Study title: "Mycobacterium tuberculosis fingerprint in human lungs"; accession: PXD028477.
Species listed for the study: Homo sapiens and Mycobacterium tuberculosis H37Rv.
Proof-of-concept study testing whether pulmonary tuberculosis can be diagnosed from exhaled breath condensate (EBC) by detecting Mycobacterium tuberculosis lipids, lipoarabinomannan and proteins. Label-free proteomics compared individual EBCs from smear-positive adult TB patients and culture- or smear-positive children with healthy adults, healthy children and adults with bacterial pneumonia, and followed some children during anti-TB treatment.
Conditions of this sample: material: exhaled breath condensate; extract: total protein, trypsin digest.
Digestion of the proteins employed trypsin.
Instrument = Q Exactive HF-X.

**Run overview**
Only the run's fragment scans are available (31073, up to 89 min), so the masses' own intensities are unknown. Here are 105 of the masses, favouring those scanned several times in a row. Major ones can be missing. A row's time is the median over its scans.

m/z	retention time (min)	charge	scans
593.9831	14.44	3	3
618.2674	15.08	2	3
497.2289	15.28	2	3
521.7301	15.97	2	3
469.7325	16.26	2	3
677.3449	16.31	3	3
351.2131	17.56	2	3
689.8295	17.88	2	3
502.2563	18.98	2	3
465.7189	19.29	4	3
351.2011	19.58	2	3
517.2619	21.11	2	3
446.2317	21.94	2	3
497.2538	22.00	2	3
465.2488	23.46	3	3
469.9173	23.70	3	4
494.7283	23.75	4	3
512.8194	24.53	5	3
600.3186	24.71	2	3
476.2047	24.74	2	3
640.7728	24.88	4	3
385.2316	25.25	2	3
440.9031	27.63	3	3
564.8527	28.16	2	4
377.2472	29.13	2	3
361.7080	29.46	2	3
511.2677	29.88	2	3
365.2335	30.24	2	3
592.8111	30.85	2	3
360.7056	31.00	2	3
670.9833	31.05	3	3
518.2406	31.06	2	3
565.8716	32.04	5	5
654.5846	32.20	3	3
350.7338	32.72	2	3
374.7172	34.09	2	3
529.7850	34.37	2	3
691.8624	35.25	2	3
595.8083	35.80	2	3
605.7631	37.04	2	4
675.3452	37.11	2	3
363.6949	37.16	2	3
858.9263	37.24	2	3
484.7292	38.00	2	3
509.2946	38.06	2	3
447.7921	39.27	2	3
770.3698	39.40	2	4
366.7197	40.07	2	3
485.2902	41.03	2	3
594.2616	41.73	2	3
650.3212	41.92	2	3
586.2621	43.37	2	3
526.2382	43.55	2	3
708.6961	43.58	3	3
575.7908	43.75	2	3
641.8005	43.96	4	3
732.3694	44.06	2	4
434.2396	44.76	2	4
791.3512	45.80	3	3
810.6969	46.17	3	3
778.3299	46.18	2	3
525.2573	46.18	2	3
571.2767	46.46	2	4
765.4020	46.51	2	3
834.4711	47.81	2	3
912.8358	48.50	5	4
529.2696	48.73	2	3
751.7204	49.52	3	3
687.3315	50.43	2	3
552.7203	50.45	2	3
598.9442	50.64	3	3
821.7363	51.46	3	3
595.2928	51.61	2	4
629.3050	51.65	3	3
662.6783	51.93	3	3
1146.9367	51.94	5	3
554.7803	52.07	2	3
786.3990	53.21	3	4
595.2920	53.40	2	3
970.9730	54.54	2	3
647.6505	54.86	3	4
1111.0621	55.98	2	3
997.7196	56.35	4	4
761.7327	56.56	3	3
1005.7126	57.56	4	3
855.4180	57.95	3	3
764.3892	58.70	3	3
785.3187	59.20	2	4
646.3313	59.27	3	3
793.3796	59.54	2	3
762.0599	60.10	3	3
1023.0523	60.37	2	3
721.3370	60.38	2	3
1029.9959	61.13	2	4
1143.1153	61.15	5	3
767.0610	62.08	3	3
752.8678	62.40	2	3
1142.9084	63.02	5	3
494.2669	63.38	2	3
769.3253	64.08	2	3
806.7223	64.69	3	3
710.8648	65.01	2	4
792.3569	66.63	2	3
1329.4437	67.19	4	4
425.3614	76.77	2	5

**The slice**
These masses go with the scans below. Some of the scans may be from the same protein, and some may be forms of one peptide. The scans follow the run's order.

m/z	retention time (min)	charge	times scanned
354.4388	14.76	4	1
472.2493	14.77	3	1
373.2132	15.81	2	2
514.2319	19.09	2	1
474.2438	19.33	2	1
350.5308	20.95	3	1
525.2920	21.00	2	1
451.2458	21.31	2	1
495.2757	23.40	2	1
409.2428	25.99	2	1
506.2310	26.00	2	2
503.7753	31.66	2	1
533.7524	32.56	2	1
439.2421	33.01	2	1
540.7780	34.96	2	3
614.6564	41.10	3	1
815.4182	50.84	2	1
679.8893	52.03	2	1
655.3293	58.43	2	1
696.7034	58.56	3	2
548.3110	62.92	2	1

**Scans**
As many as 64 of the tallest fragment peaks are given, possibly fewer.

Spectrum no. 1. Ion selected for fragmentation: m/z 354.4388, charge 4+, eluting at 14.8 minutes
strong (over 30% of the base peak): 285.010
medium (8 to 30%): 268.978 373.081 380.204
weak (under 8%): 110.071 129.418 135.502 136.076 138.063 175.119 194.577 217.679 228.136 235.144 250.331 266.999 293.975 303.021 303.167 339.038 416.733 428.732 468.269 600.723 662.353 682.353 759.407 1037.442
Call: YVGAAPPPGHGVHR
Match confidence: 90%
Protein: UPF0098 protein Rv2140c (Rv2140c, P9WFN1, Mycobacterium tuberculosis)
Marked peaks: 110.07 = imm H, 136.08 = imm Y, 175.12 = y1, 228.14 = internal VGA, 235.14 = a2, 303.17 = y5²⁺, 380.20 = y7²⁺, 428.73 = y8²⁺, 468.27 = y4, 662.35 = y6, 759.41 = y7

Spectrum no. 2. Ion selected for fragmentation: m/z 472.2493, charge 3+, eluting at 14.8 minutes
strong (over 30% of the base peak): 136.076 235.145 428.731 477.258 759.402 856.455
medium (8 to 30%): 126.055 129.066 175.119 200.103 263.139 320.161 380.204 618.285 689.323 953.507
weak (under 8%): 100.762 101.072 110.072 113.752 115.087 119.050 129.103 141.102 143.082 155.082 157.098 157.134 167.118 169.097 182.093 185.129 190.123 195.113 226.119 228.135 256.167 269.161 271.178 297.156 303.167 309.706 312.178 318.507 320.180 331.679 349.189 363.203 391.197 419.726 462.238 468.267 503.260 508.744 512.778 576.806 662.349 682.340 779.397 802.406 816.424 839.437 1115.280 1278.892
The same neutral mass as scan 1, in a different charge state and at about the same time. Shared peaks include scan 1's y1, y4, y5²⁺, y6, y7, y7²⁺ and y8²⁺.
Call: YVGAAPPPGHGVHR
Match confidence: 99%
Protein: UPF0098 protein Rv2140c (Rv2140c, P9WFN1, Mycobacterium tuberculosis)
Marked peaks: 101.07 = internal GA-CO, 110.07 = imm H, 115.09 = internal AA-CO, 129.07 = internal GA, 129.10 = internal VG-CO, 136.08 = imm Y, 141.10 = internal AP-CO, 143.08 = internal AA, 155.08 = internal PG, 157.10 = internal VG, 167.12 = internal PP-CO, 169.10 = internal AP, 175.12 = y1, 195.11 = internal PP, 200.10 = internal GAA, 228.14 = internal VGA, 235.15 = a2, 263.14 = b2, 297.16 = internal GAAP, 303.17 = y5²⁺, 312.18 = y2, 320.16 = b3, 331.68 = y6²⁺, 349.19 = internal PPPG, 363.20 = a4, 380.20 = y7²⁺, 391.20 = b4, 428.73 = y8²⁺, 462.24 = b5, 468.27 = y4, 477.26 = y9²⁺, 512.78 = y10²⁺, 576.81 = y12²⁺, 662.35 = y6, 759.40 = y7, 856.46 = y8, 953.51 = y9

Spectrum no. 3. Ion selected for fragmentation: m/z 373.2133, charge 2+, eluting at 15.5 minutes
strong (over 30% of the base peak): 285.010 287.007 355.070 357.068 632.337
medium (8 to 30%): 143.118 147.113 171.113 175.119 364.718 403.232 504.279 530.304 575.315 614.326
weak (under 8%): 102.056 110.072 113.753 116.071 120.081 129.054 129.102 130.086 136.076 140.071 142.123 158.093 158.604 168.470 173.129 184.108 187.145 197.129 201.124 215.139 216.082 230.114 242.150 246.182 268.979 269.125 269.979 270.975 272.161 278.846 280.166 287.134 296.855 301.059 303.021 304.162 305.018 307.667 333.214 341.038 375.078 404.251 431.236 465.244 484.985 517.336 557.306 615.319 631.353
Call: LGATVER
Match confidence: 99%
Protein: Carbamoyl phosphate synthase large chain (carB, P9WPK3, Mycobacterium tuberculosis)
Marked peaks: 102.06 = imm E, 143.12 = a2, 158.09 = y1-NH3, 171.11 = b2, 175.12 = y1, 230.11 = internal GAT, 242.15 = b3, 272.16 = internal ATV, 287.13 = y2-NH3, 304.16 = y2, 307.67 = y6-H2O²⁺, 403.23 = y3, 504.28 = y4, 557.31 = y5-H2O, 575.32 = y5, 614.33 = y6-H2O, 632.34 = y6

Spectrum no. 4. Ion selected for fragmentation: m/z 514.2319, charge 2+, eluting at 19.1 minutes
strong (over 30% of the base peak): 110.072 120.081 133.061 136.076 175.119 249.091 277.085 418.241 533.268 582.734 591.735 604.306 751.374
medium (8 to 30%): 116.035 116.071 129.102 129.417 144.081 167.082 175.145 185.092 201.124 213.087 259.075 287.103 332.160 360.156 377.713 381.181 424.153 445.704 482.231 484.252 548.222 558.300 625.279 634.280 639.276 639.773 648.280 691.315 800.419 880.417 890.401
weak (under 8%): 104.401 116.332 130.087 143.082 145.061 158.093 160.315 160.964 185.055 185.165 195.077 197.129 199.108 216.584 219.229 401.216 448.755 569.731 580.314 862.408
Call: M[Oxidation]EFADGSVR
Match confidence: 99%
Protein: Beta sliding clamp (dnaN, P9WNU1, Mycobacterium tuberculosis)
Marked peaks: 120.08 = imm F, 145.06 = internal GS, 158.09 = y1-NH3, 175.12 = y1, 213.09 = b2-CH4SO, 249.09 = a2, 259.08 = b2-H2O, 277.09 = b2, 360.16 = b3-CH4SO, 401.22 = y4-NH3, 418.24 = y4, 424.15 = b3, 482.23 = precursor-CH4SO²⁺, 533.27 = y5, 604.31 = y6, 751.37 = y7, 862.41 = y8-H2O, 880.42 = y8

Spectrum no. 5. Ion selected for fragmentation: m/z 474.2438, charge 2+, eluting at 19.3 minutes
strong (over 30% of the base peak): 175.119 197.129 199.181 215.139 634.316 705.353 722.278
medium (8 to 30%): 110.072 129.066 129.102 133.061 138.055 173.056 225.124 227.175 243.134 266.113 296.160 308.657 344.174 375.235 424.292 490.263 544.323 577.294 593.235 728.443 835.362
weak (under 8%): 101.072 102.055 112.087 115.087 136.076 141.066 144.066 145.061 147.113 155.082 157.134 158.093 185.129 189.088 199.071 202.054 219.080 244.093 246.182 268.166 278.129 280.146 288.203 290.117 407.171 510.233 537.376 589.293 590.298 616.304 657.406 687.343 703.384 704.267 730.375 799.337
Call: ELAGSDSLR
Match confidence: 99%
Protein: Glycogen phosphorylase (glgP, P9WMW1, Mycobacterium tuberculosis)
Marked peaks: 101.07 = internal AG-CO, 102.06 = a1, 112.09 = imm R-NH3, 129.07 = internal AG, 145.06 = internal GS, 157.13 = internal LA-CO, 158.09 = y1-NH3, 175.12 = y1, 185.13 = internal LA, 215.14 = a2, 225.12 = b2-H2O, 243.13 = b2, 280.15 = y5-H2O²⁺, 288.20 = y2, 296.16 = b3-H2O, 308.66 = y6-H2O²⁺, 344.17 = y7-H2O²⁺, 375.24 = y3, 490.26 = y4, 577.29 = y5, 616.30 = y6-H2O, 634.32 = y6, 687.34 = y7-H2O, 705.35 = y7

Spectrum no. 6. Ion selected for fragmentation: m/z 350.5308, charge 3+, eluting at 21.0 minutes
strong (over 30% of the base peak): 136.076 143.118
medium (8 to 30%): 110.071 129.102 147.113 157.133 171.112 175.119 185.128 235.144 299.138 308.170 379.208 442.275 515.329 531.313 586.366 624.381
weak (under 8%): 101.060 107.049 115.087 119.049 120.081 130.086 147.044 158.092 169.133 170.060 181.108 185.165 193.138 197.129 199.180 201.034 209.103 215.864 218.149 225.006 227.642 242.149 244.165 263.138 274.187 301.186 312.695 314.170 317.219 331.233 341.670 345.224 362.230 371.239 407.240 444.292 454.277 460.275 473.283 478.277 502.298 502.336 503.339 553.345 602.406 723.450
Call: YYVAVHAVK
Match confidence: 99%
Protein: UPF0098 protein Rv2140c (Rv2140c, P9WFN1, Mycobacterium tuberculosis)
Marked peaks: 110.07 = imm H, 129.10 = y1-H2O, 130.09 = y1-NH3, 136.08 = imm Y, 147.11 = y1, 227.64 = y4²⁺, 299.14 = a2, 308.17 = internal AVH, 312.70 = y6²⁺, 317.22 = y3, 362.23 = y7²⁺, 379.21 = internal AVHA, 407.24 = internal VAVH, 454.28 = y4, 553.35 = y5, 624.38 = y6, 723.45 = y7

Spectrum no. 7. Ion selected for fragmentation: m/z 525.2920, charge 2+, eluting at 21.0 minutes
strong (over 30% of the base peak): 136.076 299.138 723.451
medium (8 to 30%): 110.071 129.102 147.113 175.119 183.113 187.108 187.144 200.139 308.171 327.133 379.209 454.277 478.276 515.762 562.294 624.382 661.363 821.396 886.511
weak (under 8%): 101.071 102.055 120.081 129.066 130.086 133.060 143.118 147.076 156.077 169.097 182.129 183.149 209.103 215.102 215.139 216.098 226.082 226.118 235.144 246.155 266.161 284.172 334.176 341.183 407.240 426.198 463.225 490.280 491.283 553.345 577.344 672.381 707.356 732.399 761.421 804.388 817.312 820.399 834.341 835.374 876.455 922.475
The same neutral mass as scan 6, at another charge and at about the same time. The peaks in common include scan 6's y1, y4, y5, y6 and y7.
Call: YYVAVHAVK
Match confidence: 99%
Protein: UPF0098 protein Rv2140c (Rv2140c, P9WFN1, Mycobacterium tuberculosis)
Marked peaks: 110.07 = imm H, 129.10 = y1-H2O, 130.09 = y1-NH3, 136.08 = imm Y, 147.11 = y1, 209.10 = internal HA, 299.14 = a2, 308.17 = internal AVH, 327.13 = b2, 334.18 = internal YVA, 379.21 = internal AVHA, 407.24 = internal VAVH, 426.20 = b3, 454.28 = y4, 553.35 = y5, 624.38 = y6, 723.45 = y7, 886.51 = y8

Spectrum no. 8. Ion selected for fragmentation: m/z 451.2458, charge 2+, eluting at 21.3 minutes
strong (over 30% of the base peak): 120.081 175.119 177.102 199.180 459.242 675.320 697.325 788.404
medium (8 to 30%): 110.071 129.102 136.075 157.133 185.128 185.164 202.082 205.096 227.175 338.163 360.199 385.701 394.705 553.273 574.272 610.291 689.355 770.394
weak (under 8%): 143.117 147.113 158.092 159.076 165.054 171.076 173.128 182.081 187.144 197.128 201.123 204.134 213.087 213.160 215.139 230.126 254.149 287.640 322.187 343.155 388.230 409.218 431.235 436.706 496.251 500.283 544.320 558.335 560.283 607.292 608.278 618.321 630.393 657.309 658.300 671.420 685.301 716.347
Call: ILTDHFR
Match confidence: 90%
Protein: Polyribonucleotide nucleotidyltransferase (pnp, P9WI57, Mycobacterium tuberculosis)
Marked peaks: 110.07 = imm H, 120.08 = imm F, 158.09 = y1-NH3, 175.12 = y1, 187.14 = internal LT-CO, 197.13 = internal LT-H2O, 199.18 = a2, 215.14 = internal LT, 227.18 = b2, 287.64 = y4²⁺, 322.19 = y2, 338.16 = y5²⁺, 385.70 = y6-H2O²⁺, 394.71 = y6²⁺, 459.24 = y3, 574.27 = y4, 657.31 = y5-H2O, 658.30 = y5-NH3, 675.32 = y5, 770.39 = y6-H2O, 788.40 = y6

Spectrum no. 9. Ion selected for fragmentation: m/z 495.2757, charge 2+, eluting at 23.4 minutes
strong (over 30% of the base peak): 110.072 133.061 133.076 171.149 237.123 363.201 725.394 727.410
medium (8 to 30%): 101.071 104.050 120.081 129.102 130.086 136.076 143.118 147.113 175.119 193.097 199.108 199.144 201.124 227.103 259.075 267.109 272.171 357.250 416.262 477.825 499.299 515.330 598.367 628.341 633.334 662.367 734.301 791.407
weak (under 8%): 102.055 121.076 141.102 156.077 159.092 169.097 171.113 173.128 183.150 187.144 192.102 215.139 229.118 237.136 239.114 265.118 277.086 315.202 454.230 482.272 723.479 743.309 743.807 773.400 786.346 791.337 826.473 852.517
Call: VVEM[Oxidation]VGALR
Match confidence: 99%
Protein: Phosphoribosylaminoimidazole-succinocarboxamide synthase (purC, P9WHN1, Mycobacterium tuberculosis)
Marked peaks: 102.06 = imm E, 171.15 = a2, 175.12 = y1, 199.14 = b2, 416.26 = y4, 515.33 = y5, 598.37 = y6-CH4SO, 662.37 = y6, 727.41 = y7-CH4SO, 773.40 = y7-H2O, 791.41 = y7, 826.47 = y8-CH4SO
Further peaks fit a co-eluting peptide: HELGPVPIK (2+, m/z 495.29): 147.11 = y1, 267.11 = b2, 357.25 = y3, 633.33 = b6, 723.48 = y7, 852.52 = y8

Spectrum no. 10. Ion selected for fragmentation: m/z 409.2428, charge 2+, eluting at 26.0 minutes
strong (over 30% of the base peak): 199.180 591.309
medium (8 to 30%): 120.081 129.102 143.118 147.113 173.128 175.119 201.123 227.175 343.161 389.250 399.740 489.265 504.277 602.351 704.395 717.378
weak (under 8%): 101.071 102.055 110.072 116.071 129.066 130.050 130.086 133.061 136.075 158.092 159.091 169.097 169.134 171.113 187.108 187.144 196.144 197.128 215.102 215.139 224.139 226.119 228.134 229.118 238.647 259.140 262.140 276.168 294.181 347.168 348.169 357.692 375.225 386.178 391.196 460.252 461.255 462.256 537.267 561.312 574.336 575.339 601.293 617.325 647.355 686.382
Call: LLSDITR
Match confidence: 90%
Also possible: LLSDLTR, 10%
These differ only by I and L, which have the same mass.
Protein: Beta sliding clamp (dnaN, P9WNU1, Mycobacterium tuberculosis) (or a close relative)
Marked peaks under the best match: 158.09 = y1-NH3, 173.13 = internal LS-CO, 175.12 = y1, 187.14 = internal IT-CO, 197.13 = internal IT-H2O, 199.18 = a2, 201.12 = internal LS, 215.14 = internal IT, 227.18 = b2, 229.12 = internal DI, 259.14 = y2-NH3, 276.17 = y2, 389.25 = y3, 504.28 = y4, 591.31 = y5, 686.38 = y6-H2O, 704.40 = y6
Further peaks fit a co-eluting peptide: VDLNLDK (2+, m/z 408.73): 147.11 = y1, 215.10 = b2, 262.14 = y2, 375.23 = y3, 489.27 = y4, 602.35 = y5, 717.38 = y6

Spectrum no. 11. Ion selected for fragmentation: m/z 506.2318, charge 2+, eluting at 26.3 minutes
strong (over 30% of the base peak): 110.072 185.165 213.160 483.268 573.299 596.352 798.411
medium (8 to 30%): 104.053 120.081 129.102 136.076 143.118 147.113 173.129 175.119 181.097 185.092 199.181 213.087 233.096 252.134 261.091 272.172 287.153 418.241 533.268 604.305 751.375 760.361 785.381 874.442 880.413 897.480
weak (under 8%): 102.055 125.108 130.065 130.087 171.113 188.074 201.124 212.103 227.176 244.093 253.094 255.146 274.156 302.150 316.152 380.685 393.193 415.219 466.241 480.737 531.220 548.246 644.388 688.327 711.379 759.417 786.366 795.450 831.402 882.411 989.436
Against scan 4, the neutral mass is about 16.00 Da lighter. The peaks in common include that scan's y1, y4, y5, y6, y7 and y8. Moved by the same mass: scan 4's b2 to 261.09.
Call: MEFADGSVR
Match confidence: 99%
Protein: Beta sliding clamp (dnaN, P9WNU1, Mycobacterium tuberculosis)
Marked peaks: 102.06 = imm E, 104.05 = imm M, 120.08 = imm F, 175.12 = y1, 233.10 = a2, 261.09 = b2, 418.24 = y4, 533.27 = y5, 604.31 = y6, 751.38 = y7, 880.41 = y8
Further peaks fit a co-eluting peptide: LVSDIPNPR (2+, m/z 505.78): 213.16 = b2, 272.17 = y2, 415.22 = b4, 483.27 = y4, 596.35 = y5, 711.38 = y6, 798.41 = y7, 897.48 = y8

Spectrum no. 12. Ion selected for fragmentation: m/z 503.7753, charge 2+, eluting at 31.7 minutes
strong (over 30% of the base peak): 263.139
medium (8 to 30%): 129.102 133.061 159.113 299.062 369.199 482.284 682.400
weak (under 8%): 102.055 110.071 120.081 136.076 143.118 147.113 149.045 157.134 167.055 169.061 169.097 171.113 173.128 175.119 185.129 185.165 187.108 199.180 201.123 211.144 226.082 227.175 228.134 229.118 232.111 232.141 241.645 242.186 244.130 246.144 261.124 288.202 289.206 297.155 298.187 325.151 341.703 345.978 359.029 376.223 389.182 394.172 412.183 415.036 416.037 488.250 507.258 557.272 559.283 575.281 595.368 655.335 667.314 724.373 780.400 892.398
Call: AN[Ammonia-loss]GVSLLHGR
Match confidence: 75%
Also possible: something unlisted, 25%
Protein: Glycogen phosphorylase (glgP, P9WMW1, Mycobacterium tuberculosis), if the peptide is right
Marked peaks: 110.07 = imm H, 169.06 = b2, 175.12 = y1, 226.08 = b3, 232.14 = y2, 244.13 = internal GVS, 297.16 = a4, 298.19 = y5²⁺, 325.15 = b4, 341.70 = y6²⁺, 369.20 = y3, 394.17 = b5-H2O, 412.18 = b5, 482.28 = y4, 507.26 = b6-H2O, 595.37 = y5, 682.40 = y6

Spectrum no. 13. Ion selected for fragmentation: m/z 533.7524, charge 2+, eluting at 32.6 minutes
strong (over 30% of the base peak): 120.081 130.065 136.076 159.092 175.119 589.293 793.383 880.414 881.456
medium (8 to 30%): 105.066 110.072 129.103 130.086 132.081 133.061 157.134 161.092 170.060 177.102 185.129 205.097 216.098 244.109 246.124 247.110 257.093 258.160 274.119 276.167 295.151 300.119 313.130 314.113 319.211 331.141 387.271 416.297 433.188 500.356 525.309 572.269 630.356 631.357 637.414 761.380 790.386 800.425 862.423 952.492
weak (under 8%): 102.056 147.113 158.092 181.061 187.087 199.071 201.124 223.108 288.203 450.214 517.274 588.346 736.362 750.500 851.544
Call: WSGFPSETR
Match confidence: 99%
Protein: UPF0098 protein Rv2140c (Rv2140c, P9WFN1, Mycobacterium tuberculosis)
Marked peaks: 102.06 = imm E, 120.08 = imm F, 158.09 = y1-NH3, 159.09 = imm W, 175.12 = y1, 177.10 = internal GF-CO, 205.10 = internal GF, 246.12 = a2, 274.12 = b2, 276.17 = y2, 295.15 = y5²⁺, 313.13 = b3-H2O, 331.14 = b3, 572.27 = y5-NH3, 589.29 = y5, 736.36 = y6, 793.38 = y7, 880.41 = y8

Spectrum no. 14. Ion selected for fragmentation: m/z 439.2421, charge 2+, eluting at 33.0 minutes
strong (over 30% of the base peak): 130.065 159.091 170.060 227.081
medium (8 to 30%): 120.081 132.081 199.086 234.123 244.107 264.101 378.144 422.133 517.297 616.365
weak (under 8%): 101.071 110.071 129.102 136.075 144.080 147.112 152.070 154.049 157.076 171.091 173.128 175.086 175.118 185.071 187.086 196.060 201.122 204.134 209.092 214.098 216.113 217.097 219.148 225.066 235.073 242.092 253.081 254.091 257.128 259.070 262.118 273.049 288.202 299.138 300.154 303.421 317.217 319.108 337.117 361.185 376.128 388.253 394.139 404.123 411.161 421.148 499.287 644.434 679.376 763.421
Call: NFVEALGK
Match confidence: 99%
Protein: Carbamoyl phosphate synthase large chain (carB, P9WPK3, Mycobacterium tuberculosis)
Marked peaks: 120.08 = imm F, 129.10 = y1-H2O, 147.11 = y1, 204.13 = y2, 234.12 = a2, 244.11 = b2-H2O, 262.12 = b2, 317.22 = y3, 361.19 = b3, 388.25 = y4, 499.29 = y5-H2O, 517.30 = y5, 616.37 = y6

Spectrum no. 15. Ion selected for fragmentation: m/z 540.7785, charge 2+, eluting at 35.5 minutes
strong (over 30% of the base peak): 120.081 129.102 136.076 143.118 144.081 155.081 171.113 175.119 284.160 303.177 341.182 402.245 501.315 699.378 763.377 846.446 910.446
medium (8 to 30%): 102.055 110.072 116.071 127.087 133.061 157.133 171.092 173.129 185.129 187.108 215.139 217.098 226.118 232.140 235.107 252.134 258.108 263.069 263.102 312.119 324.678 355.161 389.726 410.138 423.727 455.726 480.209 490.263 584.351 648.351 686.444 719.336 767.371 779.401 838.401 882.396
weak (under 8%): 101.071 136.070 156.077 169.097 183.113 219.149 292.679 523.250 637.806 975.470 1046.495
Call: AVFDM[Oxidation]VVAGR
Match confidence: 99%
Protein: Polyribonucleotide nucleotidyltransferase (pnp, P9WI57, Mycobacterium tuberculosis)
Marked peaks: 120.08 = imm F, 143.12 = a2, 171.11 = b2, 175.12 = y1, 232.14 = y2, 292.68 = y6-CH4SO²⁺, 303.18 = y3, 324.68 = y6²⁺, 402.25 = y4, 410.14 = internal FDM[Oxidation], 423.73 = y8-CH4SO²⁺, 455.73 = y8²⁺, 501.32 = y5, 584.35 = y6-CH4SO, 648.35 = y6, 699.38 = y7-CH4SO, 763.38 = y7, 846.45 = y8-CH4SO, 910.45 = y8
Further peaks fit a co-eluting peptide: LAYLDAHATSQFER (3+, m/z 541.27): 185.13 = b2, 767.37 = y6, 838.40 = y7, 975.47 = y8, 1046.50 = y9

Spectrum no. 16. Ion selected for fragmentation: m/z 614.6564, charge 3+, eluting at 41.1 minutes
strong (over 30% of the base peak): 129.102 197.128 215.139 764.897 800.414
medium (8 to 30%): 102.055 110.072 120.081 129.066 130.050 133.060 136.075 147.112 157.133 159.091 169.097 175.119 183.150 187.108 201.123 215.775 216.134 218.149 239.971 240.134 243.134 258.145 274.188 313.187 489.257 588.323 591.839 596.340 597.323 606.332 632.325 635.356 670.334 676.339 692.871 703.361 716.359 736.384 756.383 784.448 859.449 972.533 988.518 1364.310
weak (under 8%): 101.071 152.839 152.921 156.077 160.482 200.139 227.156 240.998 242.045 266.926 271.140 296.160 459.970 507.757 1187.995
Call: ELAGSDSLREPVVWQR
Match confidence: 99%
Protein: Glycogen phosphorylase (glgP, P9WMW1, Mycobacterium tuberculosis)
Marked peaks: 101.07 = imm Q, 102.06 = a1, 129.07 = internal AG, 159.09 = imm W, 175.12 = y1, 197.13 = internal PV, 201.12 = internal SL, 215.14 = a2, 243.13 = b2, 296.16 = b3-H2O, 489.26 = y3, 588.32 = y4, 591.84 = y9²⁺, 635.36 = y10²⁺, 692.87 = y11²⁺, 736.38 = y12²⁺, 756.38 = y13-NH3²⁺, 764.90 = y13²⁺, 784.45 = y6, 800.41 = y14²⁺

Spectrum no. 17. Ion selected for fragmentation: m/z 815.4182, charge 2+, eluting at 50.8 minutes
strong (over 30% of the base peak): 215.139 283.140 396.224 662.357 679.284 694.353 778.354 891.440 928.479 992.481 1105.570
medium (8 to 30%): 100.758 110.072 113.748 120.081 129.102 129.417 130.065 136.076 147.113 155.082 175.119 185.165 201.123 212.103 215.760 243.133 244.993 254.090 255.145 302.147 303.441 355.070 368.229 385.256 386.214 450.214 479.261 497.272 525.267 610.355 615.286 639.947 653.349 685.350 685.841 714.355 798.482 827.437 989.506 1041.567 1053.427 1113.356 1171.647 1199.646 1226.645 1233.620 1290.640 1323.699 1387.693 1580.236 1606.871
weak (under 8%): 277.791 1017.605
Call: ELPGGALTLVNDAGM[Oxidation]R
Match confidence: 99%
Protein: UPF0098 protein Rv2140c (Rv2140c, P9WFN1, Mycobacterium tuberculosis)
Marked peaks: 175.12 = y1, 212.10 = internal PGG, 215.14 = a2, 243.13 = b2, 283.14 = internal PGGA, 386.21 = y4-CH4SO, 396.22 = internal PGGAL, 450.21 = y4, 497.27 = a6, 525.27 = b6, 615.29 = y6-CH4SO, 662.36 = y14-CH4SO²⁺, 679.28 = y6, 685.35 = y14-H2O²⁺, 685.84 = y14-NH3²⁺, 694.35 = y14²⁺, 714.36 = y7-CH4SO, 778.35 = y7, 827.44 = y8-CH4SO, 891.44 = y8, 928.48 = y9-CH4SO, 992.48 = y9, 1041.57 = y10-CH4SO, 1105.57 = y10, 1226.65 = y13-CH4SO, 1233.62 = y12, 1290.64 = y13, 1323.70 = y14-CH4SO, 1387.69 = y14

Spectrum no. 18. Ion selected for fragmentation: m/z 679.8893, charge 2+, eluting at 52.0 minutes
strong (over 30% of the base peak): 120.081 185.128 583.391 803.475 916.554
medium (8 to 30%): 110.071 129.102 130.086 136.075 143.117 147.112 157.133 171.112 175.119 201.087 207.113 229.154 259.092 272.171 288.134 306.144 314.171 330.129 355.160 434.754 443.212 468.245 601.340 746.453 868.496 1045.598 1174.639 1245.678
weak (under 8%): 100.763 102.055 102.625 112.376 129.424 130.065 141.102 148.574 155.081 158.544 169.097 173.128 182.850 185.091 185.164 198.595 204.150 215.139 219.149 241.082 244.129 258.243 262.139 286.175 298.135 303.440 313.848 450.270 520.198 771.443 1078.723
Call: IAEEIGYPVLVR
Match confidence: 99%
Protein: Carbamoyl phosphate synthase large chain (carB, P9WPK3, Mycobacterium tuberculosis)
Marked peaks: 102.06 = imm E, 136.08 = imm Y, 143.12 = internal IG-CO, 157.13 = a2, 171.11 = internal IG, 175.12 = y1, 185.13 = b2, 201.09 = internal AE, 241.08 = internal EE-H2O, 259.09 = internal EE, 286.18 = a3, 314.17 = b3, 330.13 = internal AEE, 443.21 = b4, 450.27 = y8-NH3²⁺, 583.39 = y5, 746.45 = y6, 803.48 = y7, 916.55 = y8, 1045.60 = y9, 1174.64 = y10, 1245.68 = y11

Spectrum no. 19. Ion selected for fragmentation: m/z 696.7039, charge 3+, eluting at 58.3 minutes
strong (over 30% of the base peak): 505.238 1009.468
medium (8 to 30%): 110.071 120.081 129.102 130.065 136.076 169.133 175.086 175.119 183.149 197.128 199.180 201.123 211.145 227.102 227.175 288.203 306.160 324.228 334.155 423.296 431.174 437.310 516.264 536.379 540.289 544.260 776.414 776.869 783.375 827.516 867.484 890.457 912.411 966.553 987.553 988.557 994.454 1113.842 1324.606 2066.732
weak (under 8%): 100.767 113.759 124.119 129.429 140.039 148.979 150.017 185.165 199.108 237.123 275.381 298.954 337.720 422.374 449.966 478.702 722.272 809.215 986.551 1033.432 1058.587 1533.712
Call: VPLLLLDSDIPENEHDLR
Match confidence: 99%
Protein: Glycogen phosphorylase (glgP, P9WMW1, Mycobacterium tuberculosis)
Marked peaks: 110.07 = imm H, 169.13 = a2, 175.12 = y1, 197.13 = b2, 288.20 = y2, 324.23 = internal PLL, 423.30 = b4, 431.17 = internal LDSD, 437.31 = internal PLLL, 505.24 = y8²⁺, 536.38 = b5, 540.29 = y4, 722.27 = internal PENEHD, 776.87 = y13²⁺, 783.38 = y6, 912.41 = y7, 966.55 = b9, 1009.47 = y8, 1324.61 = y11

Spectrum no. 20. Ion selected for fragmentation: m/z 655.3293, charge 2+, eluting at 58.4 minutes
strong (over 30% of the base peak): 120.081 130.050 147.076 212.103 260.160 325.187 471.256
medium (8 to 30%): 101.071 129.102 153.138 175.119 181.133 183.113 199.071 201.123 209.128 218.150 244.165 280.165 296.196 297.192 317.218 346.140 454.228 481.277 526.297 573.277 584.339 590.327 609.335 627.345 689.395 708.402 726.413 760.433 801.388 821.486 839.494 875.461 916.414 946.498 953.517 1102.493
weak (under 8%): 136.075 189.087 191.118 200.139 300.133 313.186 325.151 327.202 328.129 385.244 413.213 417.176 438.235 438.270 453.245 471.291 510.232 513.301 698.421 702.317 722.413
Call: ESFADAVSWVAK
Match confidence: 90%
Protein: Beta sliding clamp (dnaN, P9WNU1, Mycobacterium tuberculosis)
Marked peaks: 120.08 = imm F, 129.10 = y1-H2O, 189.09 = a2, 199.07 = b2-H2O, 200.14 = y2-H2O, 201.12 = y2-NH3, 218.15 = y2, 317.22 = y3, 346.14 = b3-H2O, 417.18 = b4-H2O, 438.24 = y8²⁺, 590.33 = y5, 689.40 = y6, 760.43 = y7, 875.46 = y8, 946.50 = y9

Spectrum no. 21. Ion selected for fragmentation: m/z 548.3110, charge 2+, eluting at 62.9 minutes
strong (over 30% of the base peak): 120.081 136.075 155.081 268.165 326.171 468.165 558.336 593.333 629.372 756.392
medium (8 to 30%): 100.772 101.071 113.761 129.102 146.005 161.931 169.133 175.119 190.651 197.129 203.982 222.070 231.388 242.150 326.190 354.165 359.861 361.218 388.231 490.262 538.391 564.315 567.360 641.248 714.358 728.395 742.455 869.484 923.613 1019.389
Call: [Gln->pyro-Glu]-QEILAGIGGVR
Match confidence: 99%
Protein: Glycogen phosphorylase (glgP, P9WMW1, Mycobacterium tuberculosis)
Marked peaks: 101.07 = imm Q, 175.12 = y1, 242.15 = internal LAG, 326.17 = a3, 354.17 = b3, 388.23 = y4, 558.34 = y6, 629.37 = y7, 742.46 = y8

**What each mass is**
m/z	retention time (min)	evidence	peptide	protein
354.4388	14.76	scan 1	YVGAAPPPGHGVHR	Rv2140c
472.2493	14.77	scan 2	YVGAAPPPGHGVHR	Rv2140c
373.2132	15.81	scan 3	LGATVER	carB
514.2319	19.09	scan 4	M[Oxidation]EFADGSVR	dnaN
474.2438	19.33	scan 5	ELAGSDSLR	glgP
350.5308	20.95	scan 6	YYVAVHAVK	Rv2140c
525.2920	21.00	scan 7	YYVAVHAVK	Rv2140c
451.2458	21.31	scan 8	ILTDHFR	pnp
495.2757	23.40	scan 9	VVEM[Oxidation]VGALR	purC
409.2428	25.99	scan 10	LLSDITR	dnaN (or a close relative)
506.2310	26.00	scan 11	MEFADGSVR	dnaN
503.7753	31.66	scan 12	AN[Ammonia-loss]GVSLLHGR (uncertain)	glgP, if the peptide is right
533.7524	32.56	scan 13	WSGFPSETR	Rv2140c
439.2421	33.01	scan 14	NFVEALGK	carB
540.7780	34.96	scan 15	AVFDM[Oxidation]VVAGR	pnp
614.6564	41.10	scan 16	ELAGSDSLREPVVWQR	glgP
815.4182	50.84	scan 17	ELPGGALTLVNDAGM[Oxidation]R	Rv2140c
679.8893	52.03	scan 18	IAEEIGYPVLVR	carB
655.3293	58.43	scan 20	ESFADAVSWVAK	dnaN
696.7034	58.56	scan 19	VPLLLLDSDIPENEHDLR	glgP
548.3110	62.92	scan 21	[Gln->pyro-Glu]-QEILAGIGGVR	glgP

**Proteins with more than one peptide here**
- Scans 1, 2, 6, 7, 13 and 17: 4 peptides of UPF0098 protein Rv2140c (Rv2140c, P9WFN1, Mycobacterium tuberculosis). These scans cover residues 52-60, 101-116 and 118-140 of its 176 residues.
- Scans 3, 14 and 18: 3 peptides of Carbamoyl phosphate synthase large chain (carB, P9WPK3, Mycobacterium tuberculosis). These scans cover residues 394-401, 447-453 and 718-729 of its 1115 residues.
- Scans 4, 10, 11 and 20: 3 peptides of Beta sliding clamp (dnaN, P9WNU1, Mycobacterium tuberculosis). These scans cover residues 20-31, 85-91 and 299-307 of its 402 residues. 1 of the peptides could also come from a close relative.
- Scans 5, 16, 19 and 21: 4 peptides of Glycogen phosphorylase (glgP, P9WMW1, Mycobacterium tuberculosis). These scans cover residues 222-239, 256-266 and 441-456 of its 863 residues. Scan 12 may belong here too.
- Scans 8 and 15: 2 peptides of Polyribonucleotide nucleotidyltransferase (pnp, P9WI57, Mycobacterium tuberculosis). These scans cover residues 185-194 and 340-346 of its 752 residues.